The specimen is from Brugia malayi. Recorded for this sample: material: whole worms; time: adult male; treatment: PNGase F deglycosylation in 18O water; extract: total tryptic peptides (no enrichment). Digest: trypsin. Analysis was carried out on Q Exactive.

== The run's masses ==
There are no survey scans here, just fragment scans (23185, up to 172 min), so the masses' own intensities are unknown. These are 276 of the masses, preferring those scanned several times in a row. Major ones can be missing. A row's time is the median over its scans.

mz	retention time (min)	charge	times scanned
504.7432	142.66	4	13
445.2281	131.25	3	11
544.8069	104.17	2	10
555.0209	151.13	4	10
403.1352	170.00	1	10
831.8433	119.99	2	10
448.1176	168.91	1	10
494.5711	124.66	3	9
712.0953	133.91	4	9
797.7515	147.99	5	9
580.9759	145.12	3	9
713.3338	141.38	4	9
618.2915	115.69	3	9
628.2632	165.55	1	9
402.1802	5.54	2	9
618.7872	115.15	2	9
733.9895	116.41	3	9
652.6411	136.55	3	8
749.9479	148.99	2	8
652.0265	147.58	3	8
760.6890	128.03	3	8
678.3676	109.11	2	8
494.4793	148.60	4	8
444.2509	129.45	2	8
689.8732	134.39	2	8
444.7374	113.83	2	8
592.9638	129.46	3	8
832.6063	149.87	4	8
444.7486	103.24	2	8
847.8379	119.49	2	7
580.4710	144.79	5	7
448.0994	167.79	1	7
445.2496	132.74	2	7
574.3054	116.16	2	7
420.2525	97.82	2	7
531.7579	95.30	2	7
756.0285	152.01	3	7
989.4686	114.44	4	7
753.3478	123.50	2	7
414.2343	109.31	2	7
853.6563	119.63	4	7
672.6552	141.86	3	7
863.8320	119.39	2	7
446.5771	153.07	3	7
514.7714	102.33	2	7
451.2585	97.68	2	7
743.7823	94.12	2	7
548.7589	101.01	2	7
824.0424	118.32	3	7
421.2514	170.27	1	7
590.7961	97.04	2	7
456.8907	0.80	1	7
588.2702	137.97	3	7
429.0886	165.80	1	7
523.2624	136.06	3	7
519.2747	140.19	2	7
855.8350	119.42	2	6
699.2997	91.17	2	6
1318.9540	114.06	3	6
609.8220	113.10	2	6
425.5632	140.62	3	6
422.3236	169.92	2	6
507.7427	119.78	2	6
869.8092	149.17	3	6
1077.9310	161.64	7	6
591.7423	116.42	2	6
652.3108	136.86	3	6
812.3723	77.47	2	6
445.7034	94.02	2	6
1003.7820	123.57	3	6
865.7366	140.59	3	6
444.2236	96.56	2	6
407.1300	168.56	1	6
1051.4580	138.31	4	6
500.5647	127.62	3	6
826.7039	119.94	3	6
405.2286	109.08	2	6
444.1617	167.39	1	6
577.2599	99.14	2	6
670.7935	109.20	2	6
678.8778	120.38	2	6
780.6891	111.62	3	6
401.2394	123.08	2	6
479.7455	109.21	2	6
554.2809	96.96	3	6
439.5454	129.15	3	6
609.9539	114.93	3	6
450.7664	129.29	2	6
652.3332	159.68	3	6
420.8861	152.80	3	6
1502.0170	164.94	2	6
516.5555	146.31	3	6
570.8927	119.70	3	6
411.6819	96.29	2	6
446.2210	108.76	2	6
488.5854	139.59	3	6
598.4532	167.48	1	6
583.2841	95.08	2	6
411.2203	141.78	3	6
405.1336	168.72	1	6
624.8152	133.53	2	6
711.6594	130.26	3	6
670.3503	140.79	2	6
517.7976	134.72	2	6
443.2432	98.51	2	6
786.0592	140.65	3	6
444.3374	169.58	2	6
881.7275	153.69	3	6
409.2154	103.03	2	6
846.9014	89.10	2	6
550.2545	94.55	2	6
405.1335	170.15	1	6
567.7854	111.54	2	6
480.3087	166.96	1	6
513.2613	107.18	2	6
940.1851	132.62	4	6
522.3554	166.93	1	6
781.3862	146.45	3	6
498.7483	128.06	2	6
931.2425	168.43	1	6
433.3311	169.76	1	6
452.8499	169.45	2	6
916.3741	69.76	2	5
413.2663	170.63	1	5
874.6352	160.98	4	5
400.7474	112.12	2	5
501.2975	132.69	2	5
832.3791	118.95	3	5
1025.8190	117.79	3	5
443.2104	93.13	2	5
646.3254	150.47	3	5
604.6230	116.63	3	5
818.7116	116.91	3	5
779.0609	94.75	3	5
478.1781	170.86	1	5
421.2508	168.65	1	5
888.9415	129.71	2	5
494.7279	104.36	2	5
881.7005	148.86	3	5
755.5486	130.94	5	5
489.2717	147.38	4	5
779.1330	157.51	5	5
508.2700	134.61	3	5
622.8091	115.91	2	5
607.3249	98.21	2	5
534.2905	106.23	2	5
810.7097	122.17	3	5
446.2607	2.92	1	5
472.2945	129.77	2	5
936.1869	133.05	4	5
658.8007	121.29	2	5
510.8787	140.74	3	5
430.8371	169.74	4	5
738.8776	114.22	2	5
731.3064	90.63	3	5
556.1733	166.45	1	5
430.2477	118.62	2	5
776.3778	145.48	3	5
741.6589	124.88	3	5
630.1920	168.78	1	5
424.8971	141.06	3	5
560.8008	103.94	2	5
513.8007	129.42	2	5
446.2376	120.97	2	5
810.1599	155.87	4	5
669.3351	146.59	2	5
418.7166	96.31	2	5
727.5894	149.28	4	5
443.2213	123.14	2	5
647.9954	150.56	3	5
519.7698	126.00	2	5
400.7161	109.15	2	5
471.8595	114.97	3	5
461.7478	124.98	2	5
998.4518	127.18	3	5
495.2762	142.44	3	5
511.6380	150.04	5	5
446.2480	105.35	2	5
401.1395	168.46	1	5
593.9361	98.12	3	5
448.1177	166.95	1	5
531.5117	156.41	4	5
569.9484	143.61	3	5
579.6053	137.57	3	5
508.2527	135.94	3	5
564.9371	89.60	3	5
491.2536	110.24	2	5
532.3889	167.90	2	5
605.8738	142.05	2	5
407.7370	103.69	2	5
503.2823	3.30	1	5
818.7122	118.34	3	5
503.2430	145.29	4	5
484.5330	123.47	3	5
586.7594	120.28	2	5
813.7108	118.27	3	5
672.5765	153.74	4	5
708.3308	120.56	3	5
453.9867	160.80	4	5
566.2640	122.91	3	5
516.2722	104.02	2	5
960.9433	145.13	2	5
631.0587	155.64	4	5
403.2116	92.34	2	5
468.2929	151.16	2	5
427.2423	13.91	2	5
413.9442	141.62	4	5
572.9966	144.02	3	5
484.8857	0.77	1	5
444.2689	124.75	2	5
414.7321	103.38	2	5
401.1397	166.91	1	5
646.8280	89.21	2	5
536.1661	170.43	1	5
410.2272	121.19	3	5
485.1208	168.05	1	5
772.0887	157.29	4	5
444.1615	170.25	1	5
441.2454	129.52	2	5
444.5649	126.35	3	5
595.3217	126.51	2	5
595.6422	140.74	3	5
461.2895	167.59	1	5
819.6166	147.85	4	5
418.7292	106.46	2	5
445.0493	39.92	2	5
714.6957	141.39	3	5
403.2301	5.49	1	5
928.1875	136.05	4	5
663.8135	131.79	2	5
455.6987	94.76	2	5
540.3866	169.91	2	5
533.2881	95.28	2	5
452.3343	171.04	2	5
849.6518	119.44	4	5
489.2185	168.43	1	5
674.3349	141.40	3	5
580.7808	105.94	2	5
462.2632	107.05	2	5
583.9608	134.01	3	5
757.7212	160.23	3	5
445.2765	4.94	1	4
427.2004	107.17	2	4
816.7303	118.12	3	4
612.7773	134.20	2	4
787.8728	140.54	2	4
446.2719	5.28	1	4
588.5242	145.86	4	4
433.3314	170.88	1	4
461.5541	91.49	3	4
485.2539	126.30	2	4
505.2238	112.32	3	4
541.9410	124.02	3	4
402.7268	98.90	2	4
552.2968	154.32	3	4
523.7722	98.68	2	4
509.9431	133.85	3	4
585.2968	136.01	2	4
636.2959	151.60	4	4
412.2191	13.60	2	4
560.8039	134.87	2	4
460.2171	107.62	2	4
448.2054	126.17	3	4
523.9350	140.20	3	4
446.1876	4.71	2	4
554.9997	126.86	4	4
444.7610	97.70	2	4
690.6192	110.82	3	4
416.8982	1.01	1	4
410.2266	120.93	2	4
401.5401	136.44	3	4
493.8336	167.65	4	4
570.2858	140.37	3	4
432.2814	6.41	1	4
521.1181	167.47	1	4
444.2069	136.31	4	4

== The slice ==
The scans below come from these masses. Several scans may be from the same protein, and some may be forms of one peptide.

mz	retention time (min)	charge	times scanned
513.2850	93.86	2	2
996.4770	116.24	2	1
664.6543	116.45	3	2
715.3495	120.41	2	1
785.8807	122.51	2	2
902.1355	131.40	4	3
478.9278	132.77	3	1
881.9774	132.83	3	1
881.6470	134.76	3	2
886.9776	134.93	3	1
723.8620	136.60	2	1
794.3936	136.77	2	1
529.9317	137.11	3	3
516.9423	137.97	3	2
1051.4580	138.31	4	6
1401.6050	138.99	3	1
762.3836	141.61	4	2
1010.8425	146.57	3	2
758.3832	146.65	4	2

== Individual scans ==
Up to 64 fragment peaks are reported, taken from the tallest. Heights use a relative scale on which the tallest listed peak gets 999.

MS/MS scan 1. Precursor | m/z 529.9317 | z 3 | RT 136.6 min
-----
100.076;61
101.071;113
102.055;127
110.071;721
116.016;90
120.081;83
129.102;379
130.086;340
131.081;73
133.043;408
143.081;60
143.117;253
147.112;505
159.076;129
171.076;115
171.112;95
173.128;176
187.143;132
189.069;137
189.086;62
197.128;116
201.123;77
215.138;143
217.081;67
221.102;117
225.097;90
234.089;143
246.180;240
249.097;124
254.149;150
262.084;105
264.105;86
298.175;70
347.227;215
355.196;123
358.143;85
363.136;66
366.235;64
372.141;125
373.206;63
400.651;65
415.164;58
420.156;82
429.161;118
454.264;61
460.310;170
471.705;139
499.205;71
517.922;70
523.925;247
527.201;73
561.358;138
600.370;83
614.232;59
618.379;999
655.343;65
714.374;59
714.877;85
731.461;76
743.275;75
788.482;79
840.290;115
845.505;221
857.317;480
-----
Top candidate: C(+57.02)TQHSEGGLGTLTVK
ID confidence: 0.99
Competing matches: none
Protein: UNC-52/Perlecan, putative (Bm8494, A0A4E9FES7)
Marked peaks: y6 = 618.379; immonium H = 110.071; y1 = 147.112; b8 = 857.317; a1 = 133.043; y1-H2O = 129.102; y1-NH3 = 130.086; internal-GL-CO = 143.117; precursor-H2O^3 = 523.925; y2 = 246.180; y9 = 845.505; y3 = 347.227; internal-TV-CO = 173.128; y4 = 460.310; internal-TL = 215.138; a2 = 234.089; y5 = 561.358; internal-TL-CO = 187.143; internal-GT = 159.076; immonium E = 102.055; b6^2 = 372.141; b8^2 = 429.161; internal-TL-H2O = 197.128; b8-NH3 = 840.290; immonium Q = 101.071; b2 = 262.084; internal-GL = 171.112; internal-HS = 225.097; b4^2 = 264.105; y14^2 M+1 = 714.877; y6-H2O = 600.370; b8-H2O^2 = 420.156; y8 = 788.482; internal-TV = 201.123; y7 = 731.461; b6 = 743.275; b4 = 527.201; internal-GT-CO = 131.081; a4 = 499.205; internal-SE = 217.081; b6-H2O^2 = 363.136; y13-NH3^2 = 655.343; b7^2 = 400.651; y7^2 = 366.235; internal-GTLT = 373.206; internal-SE-CO = 189.086; b5 = 614.232; y14^2 = 714.374

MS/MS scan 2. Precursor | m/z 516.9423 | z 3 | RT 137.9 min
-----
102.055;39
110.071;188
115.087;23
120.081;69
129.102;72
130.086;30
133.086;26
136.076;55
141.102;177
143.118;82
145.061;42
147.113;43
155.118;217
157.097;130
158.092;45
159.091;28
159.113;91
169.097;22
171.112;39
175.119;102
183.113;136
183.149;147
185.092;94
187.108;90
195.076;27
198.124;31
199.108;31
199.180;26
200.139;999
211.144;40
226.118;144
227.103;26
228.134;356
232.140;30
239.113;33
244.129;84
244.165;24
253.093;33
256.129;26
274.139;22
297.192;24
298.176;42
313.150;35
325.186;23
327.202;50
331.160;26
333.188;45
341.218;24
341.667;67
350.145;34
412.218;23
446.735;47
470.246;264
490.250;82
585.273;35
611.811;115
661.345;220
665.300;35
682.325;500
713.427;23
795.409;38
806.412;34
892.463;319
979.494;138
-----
Top candidate: NIVGSVSPIPDHTGR
ID confidence: 0.99
Competing matches: none
Protein: UNC-52/Perlecan, putative (Bm8494, A0A4E9FES7)
Marked peaks: a2 = 200.139; y6 = 682.325; b2 = 228.134; y8 = 892.463; y4 = 470.246; y13^2 = 661.345; immonium H = 110.071; internal-PI-CO = 183.149; internal-VGS-H2O = 226.118; y9 = 979.494; internal-VG = 157.097; y12^2 = 611.811; y1 = 175.119; internal-SP = 185.092; internal-SV-CO = 159.113; internal-SV = 187.108; internal-VGS = 244.129; y9^2 = 490.250; internal-VG-CO = 129.102; y6^2 = 341.667; b3 = 327.202; y8^2 = 446.735; y3 = 333.188; y1-NH3 = 158.092; internal-SPI = 298.176; internal-GS = 145.061; internal-PI = 211.144; y7 = 795.409; y6-NH3 = 665.300; y5 = 585.273; internal-PDH = 350.145; internal-HT = 239.113; internal-DH = 253.093; y2 = 232.140; internal-GSVS = 331.160; internal-SVS-H2O = 256.129; internal-SV-H2O = 169.097; internal-SVS = 274.139

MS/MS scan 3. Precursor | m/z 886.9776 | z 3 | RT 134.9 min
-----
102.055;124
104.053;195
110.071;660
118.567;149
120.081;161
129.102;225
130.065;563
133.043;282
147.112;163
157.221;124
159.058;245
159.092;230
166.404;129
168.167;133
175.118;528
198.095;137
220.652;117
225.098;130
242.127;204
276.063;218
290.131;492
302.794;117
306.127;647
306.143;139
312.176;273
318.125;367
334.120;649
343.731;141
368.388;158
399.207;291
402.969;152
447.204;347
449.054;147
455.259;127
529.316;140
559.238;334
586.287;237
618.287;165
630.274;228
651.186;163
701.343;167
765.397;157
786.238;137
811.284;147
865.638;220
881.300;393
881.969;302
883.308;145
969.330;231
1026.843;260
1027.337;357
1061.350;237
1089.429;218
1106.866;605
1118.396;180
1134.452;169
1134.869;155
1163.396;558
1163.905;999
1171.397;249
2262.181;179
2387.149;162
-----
Top candidate: M(+15.99)WLC(+57.02)DGDDDC(+57.02)GDNSDEQAC(+57.02)SHR
ID confidence: 0.98
Competing matches: none
Protein: UNC-52/Perlecan, putative (Bm8494, A0A4E9FES7)
Marked peaks: y20^2 M+1 = 1163.905; immonium H = 110.071; b2 = 334.120; a2 = 306.127; y19^2 = 1106.866; y20^2 = 1163.396; y1 = 175.118; precursor-NH3^3 = 881.300; y18^2 M+1 = 1027.337; b3 = 447.204; y4 = 559.238; y3 = 399.207; immonium C(cam) = 133.043; y2 = 312.176; y18^2 = 1026.843; y17^2 = 969.330; immonium W = 159.092; y5 = 630.274; precursor-CH4SO^3 = 865.638; y9 = 1089.429; internal-C(+57.02)D = 276.063; immonium M = 104.053; y15^2 = 883.308; internal-SH = 225.098; immonium E = 102.055

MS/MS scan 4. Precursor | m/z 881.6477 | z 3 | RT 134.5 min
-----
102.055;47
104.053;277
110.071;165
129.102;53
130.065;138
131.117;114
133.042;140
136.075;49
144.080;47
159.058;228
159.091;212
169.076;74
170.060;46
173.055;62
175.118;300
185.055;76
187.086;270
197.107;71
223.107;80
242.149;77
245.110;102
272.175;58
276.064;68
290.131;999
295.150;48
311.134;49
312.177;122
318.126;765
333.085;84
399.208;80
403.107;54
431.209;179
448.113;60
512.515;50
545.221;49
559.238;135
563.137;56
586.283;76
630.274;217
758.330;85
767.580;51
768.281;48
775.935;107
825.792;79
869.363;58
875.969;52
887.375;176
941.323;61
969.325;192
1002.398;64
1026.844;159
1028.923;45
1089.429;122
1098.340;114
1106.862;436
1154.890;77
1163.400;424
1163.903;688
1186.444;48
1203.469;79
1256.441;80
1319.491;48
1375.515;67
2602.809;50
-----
Relative to scan 3, the neutral mass is about 15.99 Da lighter. Shared peaks include that scan's y3, y4, y5, y9, y17^2, y18^2, y19^2 and y20^2. Shifted by that mass: that scan's b2 to 318.126, b3 to 431.209.
Top candidate: MWLC(+57.02)DGDDDC(+57.02)GDNSDEQAC(+57.02)SHR
ID confidence: 0.99
Competing matches: none
Protein: UNC-52/Perlecan, putative (Bm8494, A0A4E9FES7)
Marked peaks: a2 = 290.131; b2 = 318.126; y20^2 M+1 = 1163.903; y19^2 = 1106.862; y20^2 = 1163.400; y1 = 175.118; immonium M = 104.053; y5 = 630.274; immonium W = 159.091; y17^2 = 969.325; b3 = 431.209; y7 = 887.375; immonium H = 110.071; y18^2 = 1026.844; immonium C(cam) = 133.042; y4 = 559.238; y9 = 1089.429; y2 = 312.177; y19-NH3^2 = 1098.340; y20^3 = 775.935; y6 = 758.330; internal-C(+57.02)DG = 333.085; y3 = 399.208; y21^2 = 1256.441; y14^2 = 825.792; y10 = 1203.469; y20-NH3^2 = 1154.890; internal-C(+57.02)D = 276.064; y12 = 1375.515; y8 = 1002.398; internal-DG = 173.055; internal-C(+57.02)DGD = 448.113; y7-H2O = 869.363; internal-DGDD = 403.107; precursor-NH3^3 = 875.969; y9^2 = 545.221; y2-NH3 = 295.150; y10-NH3 = 1186.444; y13^2 = 768.281; immonium E = 102.055

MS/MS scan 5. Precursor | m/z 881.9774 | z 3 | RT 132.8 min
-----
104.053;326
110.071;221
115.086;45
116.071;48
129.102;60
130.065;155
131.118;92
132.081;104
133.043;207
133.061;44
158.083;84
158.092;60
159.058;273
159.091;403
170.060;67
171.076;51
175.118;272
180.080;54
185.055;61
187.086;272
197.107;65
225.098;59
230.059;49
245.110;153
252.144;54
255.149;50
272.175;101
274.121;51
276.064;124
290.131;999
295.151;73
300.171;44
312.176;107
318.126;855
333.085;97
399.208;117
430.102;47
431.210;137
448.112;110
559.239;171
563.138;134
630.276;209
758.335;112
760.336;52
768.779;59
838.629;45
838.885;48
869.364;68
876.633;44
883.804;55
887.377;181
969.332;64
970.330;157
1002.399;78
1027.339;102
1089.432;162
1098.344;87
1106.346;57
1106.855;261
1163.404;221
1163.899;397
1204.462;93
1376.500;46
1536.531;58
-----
Compared with scan 4, this peptide measures about 0.99 Da heavier. Recurring here: scan 4's y2, y3, y4, y5, y6, y7, y8 and y9. Shifted by that mass, divided by the ion's charge: scan 4's y10 to 1204.462, y12 to 1376.500, y13^2 to 768.779, y18^2 to 1027.339, y20^2 to 1163.899.
Top candidate: MWLC(+57.02)DGDDDC(+57.02)GDN(+0.98)SDEQAC(+57.02)SHR
ID confidence: 0.98
Competing matches: none
Protein: UNC-52/Perlecan, putative (Bm8494, A0A4E9FES7)
Marked peaks: a2 = 290.131; b2 = 318.126; immonium W = 159.091; y20^2 = 1163.899; immonium M = 104.053; y1 = 175.118; immonium H = 110.071; y5 = 630.276; immonium C(cam) = 133.043; y7 = 887.377; y4 = 559.239; y9 = 1089.432; b3 = 431.210; internal-C(+57.02)D = 276.064; y3 = 399.208; y6 = 758.335; internal-C(+57.02)DGD = 448.112; y2 = 312.176; y18^2 = 1027.339; internal-WL-CO = 272.175; internal-C(+57.02)DG = 333.085; y10 = 1204.462; y19-H2O^2 = 1098.344; y8 = 1002.399; y2-NH3 = 295.151; y7-H2O = 869.364; y1-NH3 = 158.092; y13^2 = 768.779; internal-SH = 225.098; y13 = 1536.531; y15^2 = 883.804; internal-LC(+57.02) = 274.121; y12 = 1376.500; internal-WL = 300.171

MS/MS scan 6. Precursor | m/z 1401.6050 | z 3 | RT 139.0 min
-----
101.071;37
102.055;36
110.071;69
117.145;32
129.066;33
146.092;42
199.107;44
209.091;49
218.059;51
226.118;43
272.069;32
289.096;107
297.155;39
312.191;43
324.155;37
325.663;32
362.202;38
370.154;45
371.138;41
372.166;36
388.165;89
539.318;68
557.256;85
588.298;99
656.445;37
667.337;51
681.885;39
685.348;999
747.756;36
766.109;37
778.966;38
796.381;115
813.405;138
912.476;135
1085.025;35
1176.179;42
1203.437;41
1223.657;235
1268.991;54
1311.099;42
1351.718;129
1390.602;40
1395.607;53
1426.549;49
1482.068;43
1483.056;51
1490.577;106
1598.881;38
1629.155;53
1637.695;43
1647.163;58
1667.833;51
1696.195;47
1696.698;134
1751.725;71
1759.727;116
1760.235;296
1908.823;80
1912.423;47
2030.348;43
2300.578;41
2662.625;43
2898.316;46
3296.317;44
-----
Top candidate: QC(+57.02)VPLSFHC(+57.02)DGTNDC(+57.02)QDGSDEIGC(+57.02)VQPTIVQPPETNK
ID confidence: 0.90
Competing matches: none
Protein: UNC-52/Perlecan, putative (Bm8494, A0A4E9FES7)
Marked peaks: y6 = 685.348; b31^2 M+1 = 1760.235; y11 = 1223.657; y7 = 813.405; y8 = 912.476; y12 = 1351.718; b31^2 = 1759.727; y7-NH3 = 796.381; b2 = 289.096; b26^2 = 1490.577; y5 = 588.298; b3 = 388.165; immonium H = 110.071; internal-PTIVQ = 539.318; precursor-H2O^3 = 1395.607; y15 = 1667.833; y6-H2O = 667.337; internal-GC(+57.02) = 218.059; b25^2 = 1426.549; b3-H2O = 370.154; internal-PT = 199.107; internal-PTI = 312.191; internal-QP = 226.118; b26-NH3^2 = 1482.068; b3-NH3 = 371.138; b21-NH3^2 = 1203.437; y3 = 362.202; internal-PPE = 324.155; a1 = 101.071; immonium E = 102.055; internal-SFH = 372.166; y20^2 = 1085.025; b2-NH3 = 272.069

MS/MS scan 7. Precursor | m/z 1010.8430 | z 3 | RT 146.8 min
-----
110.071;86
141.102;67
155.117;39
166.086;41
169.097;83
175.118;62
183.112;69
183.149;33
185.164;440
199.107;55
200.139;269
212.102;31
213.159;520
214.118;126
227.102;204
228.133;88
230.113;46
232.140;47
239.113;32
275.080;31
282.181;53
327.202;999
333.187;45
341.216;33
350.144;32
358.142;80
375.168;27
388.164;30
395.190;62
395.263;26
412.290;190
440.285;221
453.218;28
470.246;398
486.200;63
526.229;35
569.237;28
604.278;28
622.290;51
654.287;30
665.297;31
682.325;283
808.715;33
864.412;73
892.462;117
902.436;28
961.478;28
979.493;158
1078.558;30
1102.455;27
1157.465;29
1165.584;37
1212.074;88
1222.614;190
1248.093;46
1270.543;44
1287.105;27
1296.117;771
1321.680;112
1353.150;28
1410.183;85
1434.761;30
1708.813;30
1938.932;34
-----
Against scan 2, the neutral mass is about 1481.70 Da heavier. Shared peaks include that scan's y1, y2, y3, y4, y6, y8 and y9.
Top candidate: IVNIPAPEMQTQC(+57.02)NIVGSVSPIPDHTGR
ID confidence: 0.99
Competing matches: none
Protein: UNC-52/Perlecan, putative (Bm8494, A0A4E9FES7)
Marked peaks: b3 = 327.202; y24^2 = 1296.117; b2 = 213.159; a2 = 185.164; y4 = 470.246; y6 = 682.325; internal-NI-CO = 200.139; b4 = 440.285; internal-PE = 227.102; a4 = 412.290; y12 = 1222.614; y9 = 979.493; internal-VN = 214.118; y8 = 892.462; y13 = 1321.680; internal-NI = 228.133; y22^2 = 1212.074; immonium H = 110.071; internal-PA = 169.097; internal-PEM = 358.142; internal-PA-CO = 141.102; internal-PEMQ = 486.200; y1 = 175.118; internal-PAPE = 395.190; internal-PE-CO = 199.107; internal-IPA = 282.181; y2 = 232.140; internal-QT = 230.113; y3 = 333.187; y11 = 1165.584; internal-PAPEM = 526.229; internal-PDH = 350.144; internal-HT = 239.113; internal-QT-H2O = 212.102; internal-C(+57.02)N = 275.080; y6-NH3 = 665.297; internal-C(+57.02)NI = 388.164; y14 = 1434.761; internal-PAPEMQ = 654.287; y10 = 1078.558; y9-H2O = 961.478; y4-NH3 = 453.218; y24-H2O^2 = 1287.105

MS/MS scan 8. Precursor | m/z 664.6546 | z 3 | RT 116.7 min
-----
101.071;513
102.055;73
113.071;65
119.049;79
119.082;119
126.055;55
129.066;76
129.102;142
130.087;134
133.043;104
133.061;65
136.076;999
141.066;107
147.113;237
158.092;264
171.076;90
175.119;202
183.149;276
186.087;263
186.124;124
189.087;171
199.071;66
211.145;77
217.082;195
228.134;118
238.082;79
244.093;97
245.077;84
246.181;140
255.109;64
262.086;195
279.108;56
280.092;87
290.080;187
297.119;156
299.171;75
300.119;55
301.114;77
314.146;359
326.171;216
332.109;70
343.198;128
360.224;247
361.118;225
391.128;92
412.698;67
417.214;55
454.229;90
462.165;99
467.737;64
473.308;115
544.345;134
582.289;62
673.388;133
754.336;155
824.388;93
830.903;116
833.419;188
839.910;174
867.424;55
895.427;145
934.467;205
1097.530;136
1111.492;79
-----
Top candidate: NAQPLDQGAYTC(+57.02)EAINVK
ID confidence: 0.99
Competing matches: none
Protein: UNC-52/Perlecan, putative (Bm8494, A0A4E9FES7)
Marked peaks: immonium Y = 136.076; immonium Q = 101.071; b3 = 314.146; internal-PL-CO = 183.149; a2 = 158.092; b2 = 186.087; y3 = 360.224; y1 = 147.113; internal-C(+57.02)EA = 361.118; internal-PLD = 326.171; y8 = 934.467; internal-TC(+57.02) = 262.086; y7 = 833.419; internal-C(+57.02)E = 290.080; y15^2 = 839.910; b3-NH3 = 297.119; b9 = 895.427; y1-H2O = 129.102; y2 = 246.181; y9 = 1097.530; y1-NH3 = 130.087; y5 = 544.345; y6 = 673.388; y3-NH3 = 343.198; internal-IN = 228.134; y15-H2O^2 = 830.903; y4 = 473.308; immonium C(cam) = 133.043; internal-TC(+57.02)EA = 462.165; internal-DQ = 244.093; b8 = 824.388; internal-TC(+57.02)E = 391.128; internal-QPLD = 454.229; internal-DQG = 301.114; internal-PL = 211.145; internal-GA = 129.066; internal-AIN = 299.171; immonium E = 102.055; y8^2 = 467.737; internal-PLDQGA = 582.289; y7^2 = 417.214
Further peaks fit a co-eluting peptide: SEDELSETFDR [z=2] - y1 = 175.119; b2 = 217.082; b3 = 332.109; y6 = 754.336; y7 = 867.424; y9 = 1111.492

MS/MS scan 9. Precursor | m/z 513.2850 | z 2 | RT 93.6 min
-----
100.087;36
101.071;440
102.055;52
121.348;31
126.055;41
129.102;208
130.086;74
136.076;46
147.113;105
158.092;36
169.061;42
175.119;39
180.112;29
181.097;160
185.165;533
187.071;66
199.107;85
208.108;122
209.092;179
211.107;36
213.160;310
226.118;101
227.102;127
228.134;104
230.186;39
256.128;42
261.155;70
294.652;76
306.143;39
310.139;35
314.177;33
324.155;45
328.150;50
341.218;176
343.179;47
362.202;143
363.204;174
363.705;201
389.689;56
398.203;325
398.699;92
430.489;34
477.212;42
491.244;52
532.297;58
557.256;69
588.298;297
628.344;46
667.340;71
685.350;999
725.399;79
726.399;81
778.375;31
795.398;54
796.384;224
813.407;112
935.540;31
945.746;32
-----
Against scan 6, this peptide measures about 3177.24 Da lighter. Shared peaks include that scan's y3, y5, y6 and y7.
Top candidate: IVQPPETNK
ID confidence: 0.99
Competing matches: none
Protein: UNC-52/Perlecan, putative (Bm8494, A0A4E9FES7)
Marked peaks: y6 = 685.350; a2 = 185.165; immonium Q = 101.071; y7-H2O^2 = 398.203; b2 = 213.160; y5 = 588.298; y7-NH3 = 796.384; y1-H2O = 129.102; internal-PE-H2O = 209.092; b3 = 341.218; y3 = 362.202; internal-PE = 227.102; y7 = 813.407; y1 = 147.113; internal-VQ = 228.134; internal-QP = 226.118; y7-NH3^2 = 398.699; internal-PE-CO = 199.107; y5^2 = 294.652; y1-NH3 = 130.086; y6-H2O = 667.340; y2 = 261.155; y7-H2O = 795.398; immonium E = 102.055; y4 = 491.244; internal-PET = 328.150; y6^2 = 343.179; internal-PPE = 324.155; internal-PPE-H2O = 306.143; internal-PET-H2O = 310.139

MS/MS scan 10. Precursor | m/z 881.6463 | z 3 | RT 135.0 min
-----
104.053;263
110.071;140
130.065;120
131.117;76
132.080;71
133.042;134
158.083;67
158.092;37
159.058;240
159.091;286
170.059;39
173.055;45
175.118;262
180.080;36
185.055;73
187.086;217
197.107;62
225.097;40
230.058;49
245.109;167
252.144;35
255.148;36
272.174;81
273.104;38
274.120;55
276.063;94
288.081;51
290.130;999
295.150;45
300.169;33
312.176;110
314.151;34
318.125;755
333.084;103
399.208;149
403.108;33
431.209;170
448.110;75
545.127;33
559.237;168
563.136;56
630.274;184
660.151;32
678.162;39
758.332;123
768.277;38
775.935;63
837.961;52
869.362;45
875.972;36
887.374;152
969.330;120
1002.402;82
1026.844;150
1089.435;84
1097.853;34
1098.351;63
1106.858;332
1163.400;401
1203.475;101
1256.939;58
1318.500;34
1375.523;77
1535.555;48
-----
Same precursor as scan 4. The peaks in common include that scan's y10, y12, y13^2, y17^2, y18^2, y19^2, y20^2 and y20^3.
Top candidate: MWLC(+57.02)DGDDDC(+57.02)GDNSDEQAC(+57.02)SHR
ID confidence: 0.99
Competing matches: none
Protein: UNC-52/Perlecan, putative (Bm8494, A0A4E9FES7)
Marked peaks: a2 = 290.130; b2 = 318.125; y20^2 = 1163.400; y19^2 = 1106.858; immonium W = 159.091; immonium M = 104.053; y1 = 175.118; y5 = 630.274; b3 = 431.209; y4 = 559.237; y7 = 887.374; y18^2 = 1026.844; y3 = 399.208; immonium H = 110.071; immonium C(cam) = 133.042; y6 = 758.332; y17^2 = 969.330; y2 = 312.176; internal-C(+57.02)DG = 333.084; y10 = 1203.475; internal-C(+57.02)D = 276.063; y9 = 1089.435; y8 = 1002.402; internal-WL-CO = 272.174; y12 = 1375.523; internal-C(+57.02)DGD = 448.110; y20^3 = 775.935; y19-NH3^2 = 1098.351; internal-LC(+57.02) = 274.120; y21^3 = 837.961; internal-DGD = 288.081; y13 = 1535.555; y7-H2O = 869.362; internal-DG = 173.055; y2-NH3 = 295.150; internal-SH = 225.097; y13^2 = 768.277; y1-NH3 = 158.092; precursor-NH3^3 = 875.972; y19-H2O^2 = 1097.853; y11 = 1318.500; internal-WL = 300.169; internal-DGDD = 403.108

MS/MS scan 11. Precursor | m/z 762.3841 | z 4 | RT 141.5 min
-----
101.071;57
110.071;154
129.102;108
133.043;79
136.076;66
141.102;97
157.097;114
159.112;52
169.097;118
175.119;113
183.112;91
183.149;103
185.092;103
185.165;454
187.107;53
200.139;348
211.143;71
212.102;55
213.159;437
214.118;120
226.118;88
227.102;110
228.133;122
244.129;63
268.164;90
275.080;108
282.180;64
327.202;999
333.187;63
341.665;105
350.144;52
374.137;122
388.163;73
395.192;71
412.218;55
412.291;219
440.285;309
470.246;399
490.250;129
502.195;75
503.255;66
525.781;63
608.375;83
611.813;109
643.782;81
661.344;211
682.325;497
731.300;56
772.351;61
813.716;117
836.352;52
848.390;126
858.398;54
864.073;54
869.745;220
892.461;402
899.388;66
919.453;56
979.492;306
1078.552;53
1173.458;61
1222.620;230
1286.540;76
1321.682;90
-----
Against scan 7, this peptide measures about 16.00 Da heavier. Recurring here: scan 7's y3, y4, y6, y8, y9, y10, y12 and y13.
Top candidate: IVNIPAPEM(+15.99)QTQC(+57.02)NIVGSVSPIPDHTGR
ID confidence: 0.90
Competing matches: none
Protein: UNC-52/Perlecan, putative (Bm8494, A0A4E9FES7)
Marked peaks: b3 = 327.202; y6 = 682.325; a2 = 185.165; b2 = 213.159; y8 = 892.461; y4 = 470.246; internal-NI-CO = 200.139; b4 = 440.285; y9 = 979.492; y12 = 1222.620; y24^3 = 869.745; a4 = 412.291; y13^2 = 661.344; immonium H = 110.071; y9^2 = 490.250; internal-NI = 228.133; internal-PEM(+15.99) = 374.137; internal-VN = 214.118; internal-PA = 169.097; y22^3 = 813.716; internal-VG = 157.097; y1 = 175.119; internal-PE = 227.102; y12^2 = 611.813; internal-VG-CO = 129.102; internal-C(+57.02)N = 275.080; y6^2 = 341.665; internal-IP-CO = 183.149; internal-SP = 185.092; internal-PA-CO = 141.102; y13 = 1321.682; internal-VGS-H2O = 226.118; b6 = 608.375; immonium C(cam) = 133.043; internal-PEM(+15.99)Q = 502.195; internal-C(+57.02)NI = 388.163; internal-IP = 211.143; internal-PAPE = 395.192; internal-IPA = 282.180; y3 = 333.187; internal-VGS = 244.129; immonium Q = 101.071; internal-PEM(+15.99)QTQ = 731.300; internal-SV = 187.107; y10 = 1078.552; internal-PDH = 350.144; internal-SV-CO = 159.112

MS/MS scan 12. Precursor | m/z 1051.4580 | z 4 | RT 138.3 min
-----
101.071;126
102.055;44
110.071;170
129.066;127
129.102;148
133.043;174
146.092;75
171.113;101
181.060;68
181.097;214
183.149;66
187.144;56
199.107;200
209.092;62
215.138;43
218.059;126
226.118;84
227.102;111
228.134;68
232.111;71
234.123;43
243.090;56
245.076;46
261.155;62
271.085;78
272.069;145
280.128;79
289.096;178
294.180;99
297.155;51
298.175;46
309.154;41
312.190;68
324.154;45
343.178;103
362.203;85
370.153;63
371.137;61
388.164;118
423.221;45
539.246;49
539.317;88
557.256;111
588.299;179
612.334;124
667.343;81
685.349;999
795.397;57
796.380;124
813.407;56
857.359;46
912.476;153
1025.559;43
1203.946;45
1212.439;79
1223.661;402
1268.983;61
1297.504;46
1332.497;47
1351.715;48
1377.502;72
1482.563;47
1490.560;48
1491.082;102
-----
The same neutral mass as scan 6, at another charge. The peaks in common include that scan's b3, y3, y5, y6, y7, y8, y11 and y12.
Top candidate: QC(+57.02)VPLSFHC(+57.02)DGTNDC(+57.02)QDGSDEIGC(+57.02)VQPTIVQPPETNK
ID confidence: 0.90
Competing matches: none
Protein: UNC-52/Perlecan, putative (Bm8494, A0A4E9FES7)
Marked peaks: y6 = 685.349; y11 = 1223.661; internal-PT-H2O = 181.097; internal-PT = 199.107; y5 = 588.299; b2 = 289.096; immonium C(cam) = 133.043; immonium H = 110.071; y8 = 912.476; y1-H2O = 129.102; b2-NH3 = 272.069; internal-GC(+57.02) = 218.059; a1 = 101.071; y11^2 = 612.334; y7-NH3 = 796.380; b3 = 388.164; internal-PE = 227.102; y6^2 = 343.178; internal-IG = 171.113; internal-PTI-H2O = 294.180; internal-PTIVQ = 539.317; y3 = 362.203; internal-QP = 226.118; y6-H2O = 667.343; b2-H2O = 271.085; internal-VQ = 228.134; internal-PTI = 312.190; b3-H2O = 370.153; y2 = 261.155; internal-PE-H2O = 209.092; b3-NH3 = 371.137; y7-H2O = 795.397; y7 = 813.407; internal-TI-CO = 187.144; internal-PPETN = 539.246; y12 = 1351.715; internal-DE = 245.076; internal-PLS = 298.175; internal-PPE = 324.154; immonium E = 102.055; y9 = 1025.559; internal-TI = 215.138

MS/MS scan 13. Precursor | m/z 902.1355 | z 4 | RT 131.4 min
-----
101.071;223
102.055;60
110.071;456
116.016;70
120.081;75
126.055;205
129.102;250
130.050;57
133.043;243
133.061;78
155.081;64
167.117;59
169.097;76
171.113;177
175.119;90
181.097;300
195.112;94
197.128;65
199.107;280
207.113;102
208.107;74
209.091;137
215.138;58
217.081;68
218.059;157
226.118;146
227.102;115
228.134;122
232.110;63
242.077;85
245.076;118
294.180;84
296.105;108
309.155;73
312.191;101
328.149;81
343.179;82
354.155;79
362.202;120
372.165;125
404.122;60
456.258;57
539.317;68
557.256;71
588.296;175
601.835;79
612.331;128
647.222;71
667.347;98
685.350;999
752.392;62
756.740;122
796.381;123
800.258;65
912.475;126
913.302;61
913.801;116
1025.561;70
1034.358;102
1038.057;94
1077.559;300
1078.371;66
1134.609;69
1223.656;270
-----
Relative to scan 6, this peptide measures about 597.28 Da lighter. The peaks in common include that scan's y3, y5, y6, y8 and y11.
Top candidate: SFHC(+57.02)DGTNDC(+57.02)QDGSDEIGC(+57.02)VQPTIVQPPETNK
ID confidence: 0.90
Competing matches: none
Protein: UNC-52/Perlecan, putative (Bm8494, A0A4E9FES7)
Marked peaks: y6 = 685.350; immonium H = 110.071; y11 = 1223.656; y1-H2O = 129.102; immonium C(cam) = 133.043; immonium Q = 101.071; y5 = 588.296; y11^2 = 612.331; y8 = 912.475; b3 = 372.165; y7-NH3 = 796.381; y3 = 362.202; b16^2 M+1 = 913.801; a2 = 207.113; b9 = 1034.358; internal-PTI = 312.191; internal-PTI-H2O = 294.180; y6^2 = 343.179; internal-PET = 328.149; b3-H2O = 354.155; immonium F = 120.081; b5 = 647.222; y9 = 1025.561; internal-PTIVQ = 539.317; b19^2 = 1078.371; b16^2 = 913.302; internal-DC(+57.02)Q = 404.122; immonium E = 102.055

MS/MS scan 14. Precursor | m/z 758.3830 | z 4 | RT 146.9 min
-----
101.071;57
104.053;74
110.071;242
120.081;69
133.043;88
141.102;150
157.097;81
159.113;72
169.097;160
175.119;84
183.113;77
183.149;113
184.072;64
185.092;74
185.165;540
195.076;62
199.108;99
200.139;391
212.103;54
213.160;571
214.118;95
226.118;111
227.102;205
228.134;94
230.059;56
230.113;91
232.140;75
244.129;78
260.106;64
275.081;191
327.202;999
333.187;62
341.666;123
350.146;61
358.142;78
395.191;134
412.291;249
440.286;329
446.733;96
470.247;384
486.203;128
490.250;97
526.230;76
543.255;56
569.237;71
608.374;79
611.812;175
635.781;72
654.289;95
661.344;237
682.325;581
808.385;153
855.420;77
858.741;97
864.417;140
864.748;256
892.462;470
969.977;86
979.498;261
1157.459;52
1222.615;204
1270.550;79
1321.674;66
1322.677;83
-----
Same neutral mass as scan 7, at another charge and at about the same time. Shared peaks include that scan's y2, y3, y4, y6, y8, y9, y12 and y13.
Top candidate: IVNIPAPEMQTQC(+57.02)NIVGSVSPIPDHTGR
ID confidence: 0.99
Competing matches: none
Protein: UNC-52/Perlecan, putative (Bm8494, A0A4E9FES7)
Marked peaks: b3 = 327.202; y6 = 682.325; b2 = 213.160; a2 = 185.165; y8 = 892.462; internal-NI-CO = 200.139; y4 = 470.247; b4 = 440.286; y9 = 979.498; y24^3 M+1 = 864.748; a4 = 412.291; immonium H = 110.071; y13^2 = 661.344; internal-PE = 227.102; y12 = 1222.615; internal-C(+57.02)N = 275.081; y12^2 = 611.812; internal-PA = 169.097; y22^3 = 808.385; internal-PA-CO = 141.102; y24^3 = 864.417; internal-PAPE = 395.191; internal-PEMQ = 486.203; y6^2 = 341.666; internal-VGS-H2O = 226.118; internal-PE-CO = 199.108; y9^2 = 490.250; y8^2 = 446.733; internal-PAPEMQ = 654.289; internal-VN = 214.118; internal-NI = 228.134; internal-QT = 230.113; immonium C(cam) = 133.043; y1 = 175.119; b12 = 1322.677; internal-VG = 157.097; b6 = 608.374; internal-VGS = 244.129; internal-PEM = 358.142; internal-PAPEM = 526.230; y2 = 232.140; immonium M = 104.053; internal-SP = 185.092; y13 = 1321.674; internal-MQ = 260.106; y3 = 333.187; internal-PDH = 350.146; immonium Q = 101.071; internal-QT-H2O = 212.103

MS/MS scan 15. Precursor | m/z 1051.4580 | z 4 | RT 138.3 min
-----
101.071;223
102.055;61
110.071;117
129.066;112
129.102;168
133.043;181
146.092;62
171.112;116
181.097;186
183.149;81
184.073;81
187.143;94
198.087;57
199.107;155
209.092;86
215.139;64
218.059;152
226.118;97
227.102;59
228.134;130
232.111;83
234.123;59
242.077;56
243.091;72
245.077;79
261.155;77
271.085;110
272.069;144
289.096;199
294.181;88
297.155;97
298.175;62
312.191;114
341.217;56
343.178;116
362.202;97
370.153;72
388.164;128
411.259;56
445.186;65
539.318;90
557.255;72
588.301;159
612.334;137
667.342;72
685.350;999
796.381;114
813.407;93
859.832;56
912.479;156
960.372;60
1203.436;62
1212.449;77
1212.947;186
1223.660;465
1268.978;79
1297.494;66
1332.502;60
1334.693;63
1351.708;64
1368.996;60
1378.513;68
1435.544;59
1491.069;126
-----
Same precursor as scan 12 and at about the same time. The peaks in common include scan 12's y5, y6, y6^2, y7, y8, y11, y11^2 and y12.
Top candidate: QC(+57.02)VPLSFHC(+57.02)DGTNDC(+57.02)QDGSDEIGC(+57.02)VQPTIVQPPETNK
ID confidence: 0.90
Competing matches: none
Protein: UNC-52/Perlecan, putative (Bm8494, A0A4E9FES7)
Marked peaks: y6 = 685.350; y11 = 1223.660; a1 = 101.071; b2 = 289.096; internal-PT-H2O = 181.097; immonium C(cam) = 133.043; y1-H2O = 129.102; y5 = 588.301; y8 = 912.479; internal-PT = 199.107; internal-GC(+57.02) = 218.059; b2-NH3 = 272.069; y11^2 = 612.334; internal-VQ = 228.134; b3 = 388.164; immonium H = 110.071; internal-IG = 171.112; y6^2 = 343.178; internal-PTI = 312.191; y7-NH3 = 796.381; b2-H2O = 271.085; internal-QP = 226.118; y3 = 362.202; internal-TI-CO = 187.143; y7 = 813.407; internal-PTIVQ = 539.318; internal-PTI-H2O = 294.181; internal-PE-H2O = 209.092; internal-DE = 245.077; y2 = 261.155; b3-H2O = 370.153; y6-H2O = 667.342; internal-GC(+57.02)VQ = 445.186; internal-TI = 215.139; y12 = 1351.708; y12-NH3 = 1334.693; b21-NH3^2 = 1203.436; internal-PLS = 298.175; immonium E = 102.055; b16^2 = 960.372; internal-PE = 227.102; internal-IVQ = 341.217; internal-PTIV = 411.259

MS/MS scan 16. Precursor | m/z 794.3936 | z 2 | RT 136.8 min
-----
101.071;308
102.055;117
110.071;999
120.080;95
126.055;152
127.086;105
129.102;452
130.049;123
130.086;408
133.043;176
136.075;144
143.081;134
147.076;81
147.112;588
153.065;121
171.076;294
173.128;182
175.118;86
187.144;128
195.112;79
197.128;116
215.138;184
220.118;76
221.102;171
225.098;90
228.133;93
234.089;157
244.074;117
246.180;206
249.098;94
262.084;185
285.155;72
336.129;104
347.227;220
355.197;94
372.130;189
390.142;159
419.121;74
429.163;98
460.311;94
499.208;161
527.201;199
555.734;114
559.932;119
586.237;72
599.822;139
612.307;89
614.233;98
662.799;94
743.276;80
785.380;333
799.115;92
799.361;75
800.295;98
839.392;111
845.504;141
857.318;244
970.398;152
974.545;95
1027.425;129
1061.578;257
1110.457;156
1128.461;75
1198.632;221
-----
The same neutral mass as scan 1, at another charge and at about the same time. Shared peaks include that scan's b6, b8, b8^2, y1, y2, y3, y4 and y9.
Top candidate: C(+57.02)TQHSEGGLGTLTVK
ID confidence: 0.99
Competing matches: none
Protein: UNC-52/Perlecan, putative (Bm8494, A0A4E9FES7)
Marked peaks: immonium H = 110.071; y1 = 147.112; y1-H2O = 129.102; y1-NH3 = 130.086; precursor-H2O^2 = 785.380; immonium Q = 101.071; y11 = 1061.578; b8 = 857.318; y12 = 1198.632; y3 = 347.227; y2 = 246.180; b4 = 527.201; b3-H2O = 372.130; b2 = 262.084; internal-TL = 215.138; a1 = 133.043; a4 = 499.208; b3 = 390.142; a2 = 234.089; b11-H2O = 1110.457; b9 = 970.398; y9 = 845.504; y12^2 = 599.822; b10 = 1027.425; internal-TL-CO = 187.144; b2-H2O = 244.074; immonium E = 102.055; internal-TL-H2O = 197.128; b11-H2O^2 = 555.734; b8^2 = 429.163; b7 = 800.295; b5 = 614.233; y10 = 974.545; b13-H2O^2 = 662.799; y4 = 460.311; internal-GGL = 228.133; internal-HS = 225.098; b6 = 743.276; b11 = 1128.461; a5 = 586.237; internal-GGLG = 285.155

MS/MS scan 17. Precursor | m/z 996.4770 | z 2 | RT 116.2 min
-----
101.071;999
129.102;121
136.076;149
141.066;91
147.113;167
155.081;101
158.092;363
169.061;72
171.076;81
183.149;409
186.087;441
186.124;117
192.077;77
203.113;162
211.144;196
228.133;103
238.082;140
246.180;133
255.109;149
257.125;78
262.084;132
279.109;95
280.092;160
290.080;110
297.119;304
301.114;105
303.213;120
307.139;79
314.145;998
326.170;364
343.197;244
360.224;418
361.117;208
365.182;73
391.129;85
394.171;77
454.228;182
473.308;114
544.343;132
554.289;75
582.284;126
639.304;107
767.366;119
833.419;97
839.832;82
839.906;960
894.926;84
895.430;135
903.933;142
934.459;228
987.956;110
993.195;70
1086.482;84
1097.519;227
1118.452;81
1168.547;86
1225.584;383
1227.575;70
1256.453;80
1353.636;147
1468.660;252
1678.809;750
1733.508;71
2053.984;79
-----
The same neutral mass as scan 8, at another charge and at about the same time. The peaks in common include scan 8's y2, y3, y4, y5, y7, y8, y9 and y15^2.
Top candidate: NAQPLDQGAYTC(+57.02)EAINVK
ID confidence: 0.99
Competing matches: none
Protein: UNC-52/Perlecan, putative (Bm8494, A0A4E9FES7)
Marked peaks: immonium Q = 101.071; b3 = 314.145; y15^2 = 839.906; y15 = 1678.809; b2 = 186.087; y3 = 360.224; internal-PL-CO = 183.149; y11 = 1225.584; internal-PLD = 326.170; a2 = 158.092; b3-NH3 = 297.119; y13 = 1468.660; y3-NH3 = 343.197; y8 = 934.459; y9 = 1097.519; internal-C(+57.02)EA = 361.117; internal-PL = 211.144; internal-QPLD = 454.228; y1 = 147.113; immonium Y = 136.076; y12 = 1353.636; y16^2 = 903.933; b9 = 895.430; y2 = 246.180; internal-TC(+57.02) = 262.084; y5 = 544.343; internal-PLDQGA = 582.284; y1-H2O = 129.102; b7 = 767.366; y4 = 473.308; internal-C(+57.02)E = 290.080; precursor-NH3^2 = 987.956; b6 = 639.304; internal-DQG = 301.114; internal-IN = 228.133; y7 = 833.419; y10 = 1168.547; internal-TC(+57.02)E = 391.129; y16-H2O^2 = 894.926; internal-QGA = 257.125; b4-NH3 = 394.171; b2-NH3 = 169.061

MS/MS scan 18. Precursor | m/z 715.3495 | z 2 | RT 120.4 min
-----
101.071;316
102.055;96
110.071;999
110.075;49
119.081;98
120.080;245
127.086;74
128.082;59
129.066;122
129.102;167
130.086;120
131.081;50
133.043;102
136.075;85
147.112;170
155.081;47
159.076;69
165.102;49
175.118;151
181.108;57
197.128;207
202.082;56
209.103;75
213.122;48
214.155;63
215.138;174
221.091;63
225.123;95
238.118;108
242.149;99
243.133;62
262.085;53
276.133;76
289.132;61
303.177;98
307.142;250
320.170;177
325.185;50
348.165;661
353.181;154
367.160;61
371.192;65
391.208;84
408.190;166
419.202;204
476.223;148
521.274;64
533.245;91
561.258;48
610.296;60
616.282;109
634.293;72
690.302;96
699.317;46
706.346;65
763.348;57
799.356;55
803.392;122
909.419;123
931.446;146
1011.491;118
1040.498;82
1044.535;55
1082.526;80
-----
Top candidate: (-17.03)-QVHAGGTFQLTC(+57.02)K
ID confidence: 0.99
Competing matches: none
Protein: UNC-52/Perlecan, putative (Bm8494, A0A4E9FES7)
Marked peaks: immonium H = 110.071; b3 = 348.165; immonium Q = 101.071; y2 = 307.142; immonium F = 120.080; internal-LT-H2O = 197.128; b4 = 419.202; a3 = 320.170; internal-LT = 215.138; y1 = 147.112; y1-H2O = 129.102; y3 = 408.190; b5 = 476.223; b9 = 909.419; internal-AG = 129.066; y1-NH3 = 130.086; y9 = 1011.491; b7-H2O = 616.282; immonium C(cam) = 133.043; internal-QL = 242.149; b6 = 533.245; a4 = 391.208; y10 = 1082.526; internal-FQ = 276.133; internal-HA = 209.103; b7 = 634.293; internal-GT = 159.076; precursor-H2O^2 = 706.346; y4 = 521.274; internal-QL-CO = 214.155; y2-H2O = 289.132; y11^2 = 610.296; b8-H2O = 763.348; internal-HA-CO = 181.108; internal-TC(+57.02) = 262.085; internal-GT-CO = 131.081

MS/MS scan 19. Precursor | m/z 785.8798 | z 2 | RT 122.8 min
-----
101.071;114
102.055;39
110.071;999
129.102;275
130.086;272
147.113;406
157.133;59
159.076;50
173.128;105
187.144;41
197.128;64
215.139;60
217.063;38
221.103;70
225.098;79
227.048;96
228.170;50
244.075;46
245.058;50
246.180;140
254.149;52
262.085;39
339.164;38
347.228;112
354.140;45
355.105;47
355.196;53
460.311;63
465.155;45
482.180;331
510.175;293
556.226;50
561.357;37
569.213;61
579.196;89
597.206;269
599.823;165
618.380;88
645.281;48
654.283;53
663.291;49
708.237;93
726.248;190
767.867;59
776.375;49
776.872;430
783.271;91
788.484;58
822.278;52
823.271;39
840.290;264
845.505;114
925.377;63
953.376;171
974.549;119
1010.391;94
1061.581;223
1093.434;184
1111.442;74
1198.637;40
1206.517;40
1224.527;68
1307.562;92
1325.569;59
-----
Compared with scan 16, this peptide measures about 17.03 Da lighter. The peaks in common include scan 16's y2, y3, y4, y9, y10, y11, y12 and y12^2. Shifted by that mass: scan 16's b2 to 245.058, b4 to 510.175, b5 to 597.206, b6 to 726.248, b7 to 783.271.
Top candidate: C(+39.99)TQHSEGGLGTLTVK
ID confidence: 0.75
Competing matches: none
Protein: UNC-52/Perlecan, putative (Bm8494, A0A4E9FES7), if the peptide is right
Marked peaks: immonium H = 110.071; precursor-H2O^2 = 776.872; y1 = 147.113; a4 = 482.180; b4 = 510.175; y1-H2O = 129.102; y1-NH3 = 130.086; b5 = 597.206; b8 = 840.290; y11 = 1061.581; b6 = 726.248; b11-H2O = 1093.434; b9 = 953.376; y12^2 = 599.823; y2 = 246.180; y10 = 974.549; y9 = 845.505; immonium Q = 101.071; y3 = 347.228; b2-H2O = 227.048; b10 = 1010.391; b6-H2O = 708.237; b13-H2O = 1307.562; b7 = 783.271; b5-H2O = 579.196; y6 = 618.380; internal-HS = 225.098; b11 = 1111.442; b12 = 1224.527; internal-TL-H2O = 197.128; y4 = 460.311; a9 = 925.377; a5 = 569.213; internal-TL = 215.139; b13 = 1325.569; y8 = 788.484; b13-H2O^2 = 654.283; b8-H2O = 822.278; b2 = 245.058; b11^2 = 556.226; y2-H2O = 228.170; internal-GT = 159.076; b13^2 = 663.291; b3-H2O = 355.105; internal-HSE = 354.140; internal-TL-CO = 187.144; b12-H2O = 1206.517; y12 = 1198.637; immonium E = 102.055; b8-NH3 = 823.271; a2 = 217.063; y5 = 561.357

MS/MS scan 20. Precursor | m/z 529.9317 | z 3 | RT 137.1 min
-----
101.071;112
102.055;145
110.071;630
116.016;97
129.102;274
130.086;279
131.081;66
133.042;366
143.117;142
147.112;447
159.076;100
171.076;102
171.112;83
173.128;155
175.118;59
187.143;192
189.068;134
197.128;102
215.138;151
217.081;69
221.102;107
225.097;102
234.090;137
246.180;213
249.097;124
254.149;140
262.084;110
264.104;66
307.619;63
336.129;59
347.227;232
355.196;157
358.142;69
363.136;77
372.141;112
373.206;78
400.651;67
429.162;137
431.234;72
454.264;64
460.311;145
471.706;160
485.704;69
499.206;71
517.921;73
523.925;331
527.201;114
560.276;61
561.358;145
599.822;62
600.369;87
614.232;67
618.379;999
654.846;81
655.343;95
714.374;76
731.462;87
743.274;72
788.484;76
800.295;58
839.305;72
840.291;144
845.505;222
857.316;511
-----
The same precursor as scan 1. Shared peaks include scan 1's y3, y4, y5, y6, y7, y8, y9 and y14^2.
Top candidate: C(+57.02)TQHSEGGLGTLTVK
ID confidence: 0.99
Competing matches: none
Protein: UNC-52/Perlecan, putative (Bm8494, A0A4E9FES7)
Marked peaks: y6 = 618.379; immonium H = 110.071; b8 = 857.316; y1 = 147.112; a1 = 133.042; precursor-H2O^3 = 523.925; y1-NH3 = 130.086; y1-H2O = 129.102; y3 = 347.227; y9 = 845.505; y2 = 246.180; internal-TL-CO = 187.143; internal-TL = 215.138; immonium E = 102.055; y5 = 561.358; y4 = 460.311; b8-NH3 = 840.291; internal-GL-CO = 143.117; a2 = 234.090; b8^2 = 429.162; b4 = 527.201; b6^2 = 372.141; immonium Q = 101.071; b2 = 262.084; internal-HS = 225.097; internal-TL-H2O = 197.128; internal-GT = 159.076; y13-NH3^2 = 655.343; y7 = 731.462; y6-H2O = 600.369; internal-GL = 171.112; y13-H2O^2 = 654.846; internal-GTLT = 373.206; b6-H2O^2 = 363.136; y14^2 = 714.374; y8 = 788.484; b6 = 743.274; b8-H2O = 839.305; a4 = 499.206; internal-SE = 217.081; b9^2 = 485.704; b7^2 = 400.651; b5 = 614.232; b4^2 = 264.104; internal-GT-CO = 131.081; b5^2 = 307.619; y12^2 = 599.822; b7 = 800.295

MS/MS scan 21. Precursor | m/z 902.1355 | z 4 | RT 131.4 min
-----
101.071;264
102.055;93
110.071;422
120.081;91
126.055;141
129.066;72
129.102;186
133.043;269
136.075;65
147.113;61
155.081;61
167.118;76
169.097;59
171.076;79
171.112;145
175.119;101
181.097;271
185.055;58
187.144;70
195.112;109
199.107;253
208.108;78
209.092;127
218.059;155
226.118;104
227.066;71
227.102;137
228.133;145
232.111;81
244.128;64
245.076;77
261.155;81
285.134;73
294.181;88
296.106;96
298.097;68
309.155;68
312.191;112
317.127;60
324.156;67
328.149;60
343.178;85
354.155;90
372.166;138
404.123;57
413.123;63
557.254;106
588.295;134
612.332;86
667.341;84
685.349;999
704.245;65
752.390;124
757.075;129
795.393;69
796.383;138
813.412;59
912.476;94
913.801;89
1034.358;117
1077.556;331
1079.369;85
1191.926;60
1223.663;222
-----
The same precursor as scan 13 and at about the same time. Shared peaks include scan 13's b3, b9, y5, y6, y6^2, y8, y11 and y11^2.
Top candidate: SFHC(+57.02)DGTNDC(+57.02)QDGSDEIGC(+57.02)VQPTIVQPPETNK
ID confidence: 0.90
Competing matches: none
Protein: UNC-52/Perlecan, putative (Bm8494, A0A4E9FES7)
Marked peaks: y6 = 685.349; immonium H = 110.071; immonium C(cam) = 133.043; immonium Q = 101.071; y11 = 1223.663; y1-H2O = 129.102; y7-NH3 = 796.383; b3 = 372.166; y5 = 588.295; b9 = 1034.358; internal-PTI = 312.191; y8 = 912.476; immonium E = 102.055; immonium F = 120.081; b3-H2O = 354.155; internal-PTI-H2O = 294.181; y11^2 = 612.332; y6^2 = 343.178; y6-H2O = 667.341; y2 = 261.155; y7-H2O = 795.393; internal-PPE = 324.156; b6 = 704.245; y2-NH3 = 244.128; internal-HC(+57.02)D = 413.123; y1 = 147.113; internal-PET = 328.149; b21^2 = 1191.926; internal-GC(+57.02)V = 317.127; y7 = 813.412; internal-DC(+57.02)Q = 404.123

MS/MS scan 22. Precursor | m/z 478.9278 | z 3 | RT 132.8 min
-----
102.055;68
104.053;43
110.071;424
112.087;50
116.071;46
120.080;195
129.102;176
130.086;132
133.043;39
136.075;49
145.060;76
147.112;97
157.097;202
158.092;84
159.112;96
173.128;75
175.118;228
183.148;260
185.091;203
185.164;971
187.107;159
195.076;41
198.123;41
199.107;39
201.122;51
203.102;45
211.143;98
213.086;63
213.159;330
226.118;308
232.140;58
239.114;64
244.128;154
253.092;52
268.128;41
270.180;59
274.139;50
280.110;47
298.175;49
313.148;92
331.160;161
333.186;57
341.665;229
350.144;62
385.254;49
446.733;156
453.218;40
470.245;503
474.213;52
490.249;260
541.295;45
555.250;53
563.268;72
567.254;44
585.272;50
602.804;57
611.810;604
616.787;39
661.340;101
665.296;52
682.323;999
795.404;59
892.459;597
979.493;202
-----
Relative to scan 2, the neutral mass is about 114.04 Da lighter. Shared peaks include that scan's y6^2, y7, y8, y8^2, y9, y9^2, y12^2 and y13^2. Shifted by that mass: that scan's b3 to 213.159 (b2 here).
Top candidate: IVGSVSPIPDHTGR
ID confidence: 0.99
Competing matches: none
Protein: UNC-52/Perlecan, putative (Bm8494, A0A4E9FES7)
Marked peaks: y6 = 682.323; a2 = 185.164; y12^2 = 611.810; y8 = 892.459; y4 = 470.245; immonium H = 110.071; b2 = 213.159; internal-VGS-H2O = 226.118; internal-PI-CO = 183.148; y9^2 = 490.249; y6^2 = 341.665; y1 = 175.118; internal-SP = 185.091; internal-VG = 157.097; y9 = 979.493; internal-VG-CO = 129.102; internal-GSVS = 331.160; internal-SV = 187.107; y8^2 = 446.733; internal-VGS = 244.128; y13^2 = 661.340; internal-PI = 211.143; internal-SV-CO = 159.112; y1-NH3 = 158.092; internal-GS = 145.060; internal-HT = 239.114; internal-PD = 213.086; internal-PDH = 350.144; b3 = 270.180; y7 = 795.404; y2 = 232.140; y12-H2O^2 = 602.804; y3 = 333.186; y6-NH3 = 665.296; internal-DH = 253.092; y5 = 585.272; internal-SVS = 274.139; immonium R-NH3 = 112.087; internal-SPI = 298.175; y4-NH3 = 453.218

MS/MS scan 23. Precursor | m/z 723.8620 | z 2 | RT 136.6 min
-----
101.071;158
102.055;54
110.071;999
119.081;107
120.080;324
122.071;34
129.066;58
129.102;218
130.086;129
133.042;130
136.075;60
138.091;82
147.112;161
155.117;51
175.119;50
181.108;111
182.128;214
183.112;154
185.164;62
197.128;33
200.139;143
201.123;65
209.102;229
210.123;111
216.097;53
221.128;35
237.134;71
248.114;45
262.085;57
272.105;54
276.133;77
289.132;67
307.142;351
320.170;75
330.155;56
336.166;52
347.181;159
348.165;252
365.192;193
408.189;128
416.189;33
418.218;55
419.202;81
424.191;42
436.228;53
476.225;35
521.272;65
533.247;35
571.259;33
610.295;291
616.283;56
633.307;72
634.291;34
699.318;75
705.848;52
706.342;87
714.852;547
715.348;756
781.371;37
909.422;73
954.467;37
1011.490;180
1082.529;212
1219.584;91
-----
Compared with scan 18, this peptide measures about 17.02 Da heavier. Recurring here: scan 18's y1, y2, y3, y4, y9, y10 and y11^2. Shifted by that mass: that scan's b3 to 365.192, b4 to 436.228.
Top candidate: QVHAGGTFQLTC(+57.02)K
ID confidence: 0.99
Competing matches: none
Protein: UNC-52/Perlecan, putative (Bm8494, A0A4E9FES7)
Marked peaks: immonium H = 110.071; precursor-NH3^2 = 715.348; precursor-H2O^2 = 714.852; y2 = 307.142; immonium F = 120.080; y11^2 = 610.295; b3-NH3 = 348.165; internal-HA = 209.102; y1-H2O = 129.102; y10 = 1082.529; b3 = 365.192; y9 = 1011.490; y1 = 147.112; b3-H2O = 347.181; a1 = 101.071; a2 = 200.139; immonium C(cam) = 133.042; y1-NH3 = 130.086; y3 = 408.189; internal-HA-CO = 181.108; b2-H2O = 210.123; y11 = 1219.584; b4-NH3 = 419.202; internal-FQ = 276.133; b9-NH3 = 909.422; b7-H2O = 633.307; internal-VH = 237.134; y2-H2O = 289.132; y4 = 521.272; internal-AG = 129.066; internal-TC(+57.02) = 262.085; b4-H2O = 418.218; b4 = 436.228; internal-GGT = 216.097; y8 = 954.467; b5-NH3 = 476.225; b6-NH3 = 533.247; b7-NH3 = 634.291

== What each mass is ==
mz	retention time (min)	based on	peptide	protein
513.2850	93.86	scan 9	IVQPPETNK	UNC-52/Perlecan, putative (A0A4E9FES7)
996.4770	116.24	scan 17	NAQPLDQGAYTC(+57.02)EAINVK	UNC-52/Perlecan, putative (A0A4E9FES7)
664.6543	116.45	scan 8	NAQPLDQGAYTC(+57.02)EAINVK	UNC-52/Perlecan, putative (A0A4E9FES7)
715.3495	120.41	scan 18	(-17.03)-QVHAGGTFQLTC(+57.02)K	UNC-52/Perlecan, putative (A0A4E9FES7)
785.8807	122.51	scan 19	C(+39.99)TQHSEGGLGTLTVK (uncertain)	UNC-52/Perlecan, putative (A0A4E9FES7), if the peptide is right
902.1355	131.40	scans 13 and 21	SFHC(+57.02)DGTNDC(+57.02)QDGSDEIGC(+57.02)VQPTIVQPPETNK	UNC-52/Perlecan, putative (A0A4E9FES7)
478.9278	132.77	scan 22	IVGSVSPIPDHTGR	UNC-52/Perlecan, putative (A0A4E9FES7)
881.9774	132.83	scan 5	MWLC(+57.02)DGDDDC(+57.02)GDN(+0.98)SDEQAC(+57.02)SHR	UNC-52/Perlecan, putative (A0A4E9FES7)
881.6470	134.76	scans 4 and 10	MWLC(+57.02)DGDDDC(+57.02)GDNSDEQAC(+57.02)SHR	UNC-52/Perlecan, putative (A0A4E9FES7)
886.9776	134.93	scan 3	M(+15.99)WLC(+57.02)DGDDDC(+57.02)GDNSDEQAC(+57.02)SHR	UNC-52/Perlecan, putative (A0A4E9FES7)
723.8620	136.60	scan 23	QVHAGGTFQLTC(+57.02)K	UNC-52/Perlecan, putative (A0A4E9FES7)
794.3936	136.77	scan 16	C(+57.02)TQHSEGGLGTLTVK	UNC-52/Perlecan, putative (A0A4E9FES7)
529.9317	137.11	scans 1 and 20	C(+57.02)TQHSEGGLGTLTVK	UNC-52/Perlecan, putative (A0A4E9FES7)
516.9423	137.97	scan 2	NIVGSVSPIPDHTGR	UNC-52/Perlecan, putative (A0A4E9FES7)
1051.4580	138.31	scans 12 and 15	QC(+57.02)VPLSFHC(+57.02)DGTNDC(+57.02)QDGSDEIGC(+57.02)VQPTIVQPPETNK	UNC-52/Perlecan, putative (A0A4E9FES7)
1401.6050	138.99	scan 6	QC(+57.02)VPLSFHC(+57.02)DGTNDC(+57.02)QDGSDEIGC(+57.02)VQPTIVQPPETNK	UNC-52/Perlecan, putative (A0A4E9FES7)
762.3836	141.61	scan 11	IVNIPAPEM(+15.99)QTQC(+57.02)NIVGSVSPIPDHTGR	UNC-52/Perlecan, putative (A0A4E9FES7)
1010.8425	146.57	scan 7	IVNIPAPEMQTQC(+57.02)NIVGSVSPIPDHTGR	UNC-52/Perlecan, putative (A0A4E9FES7)
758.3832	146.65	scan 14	IVNIPAPEMQTQC(+57.02)NIVGSVSPIPDHTGR	UNC-52/Perlecan, putative (A0A4E9FES7)

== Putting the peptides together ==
- Scans 1, 2, 3, 4, 5, 6, 7, 8, 9, 10, 11, 12, 13, 14, 15, 16, 17, 18, 20, 21, 22 and 23: 10 peptides of UNC-52/Perlecan, putative (Bm8494, A0A4E9FES7). These scans cover residues 210-231, 249-298, 322-354 and 367-394 of its 3391 residues. Scan 19 may belong here too.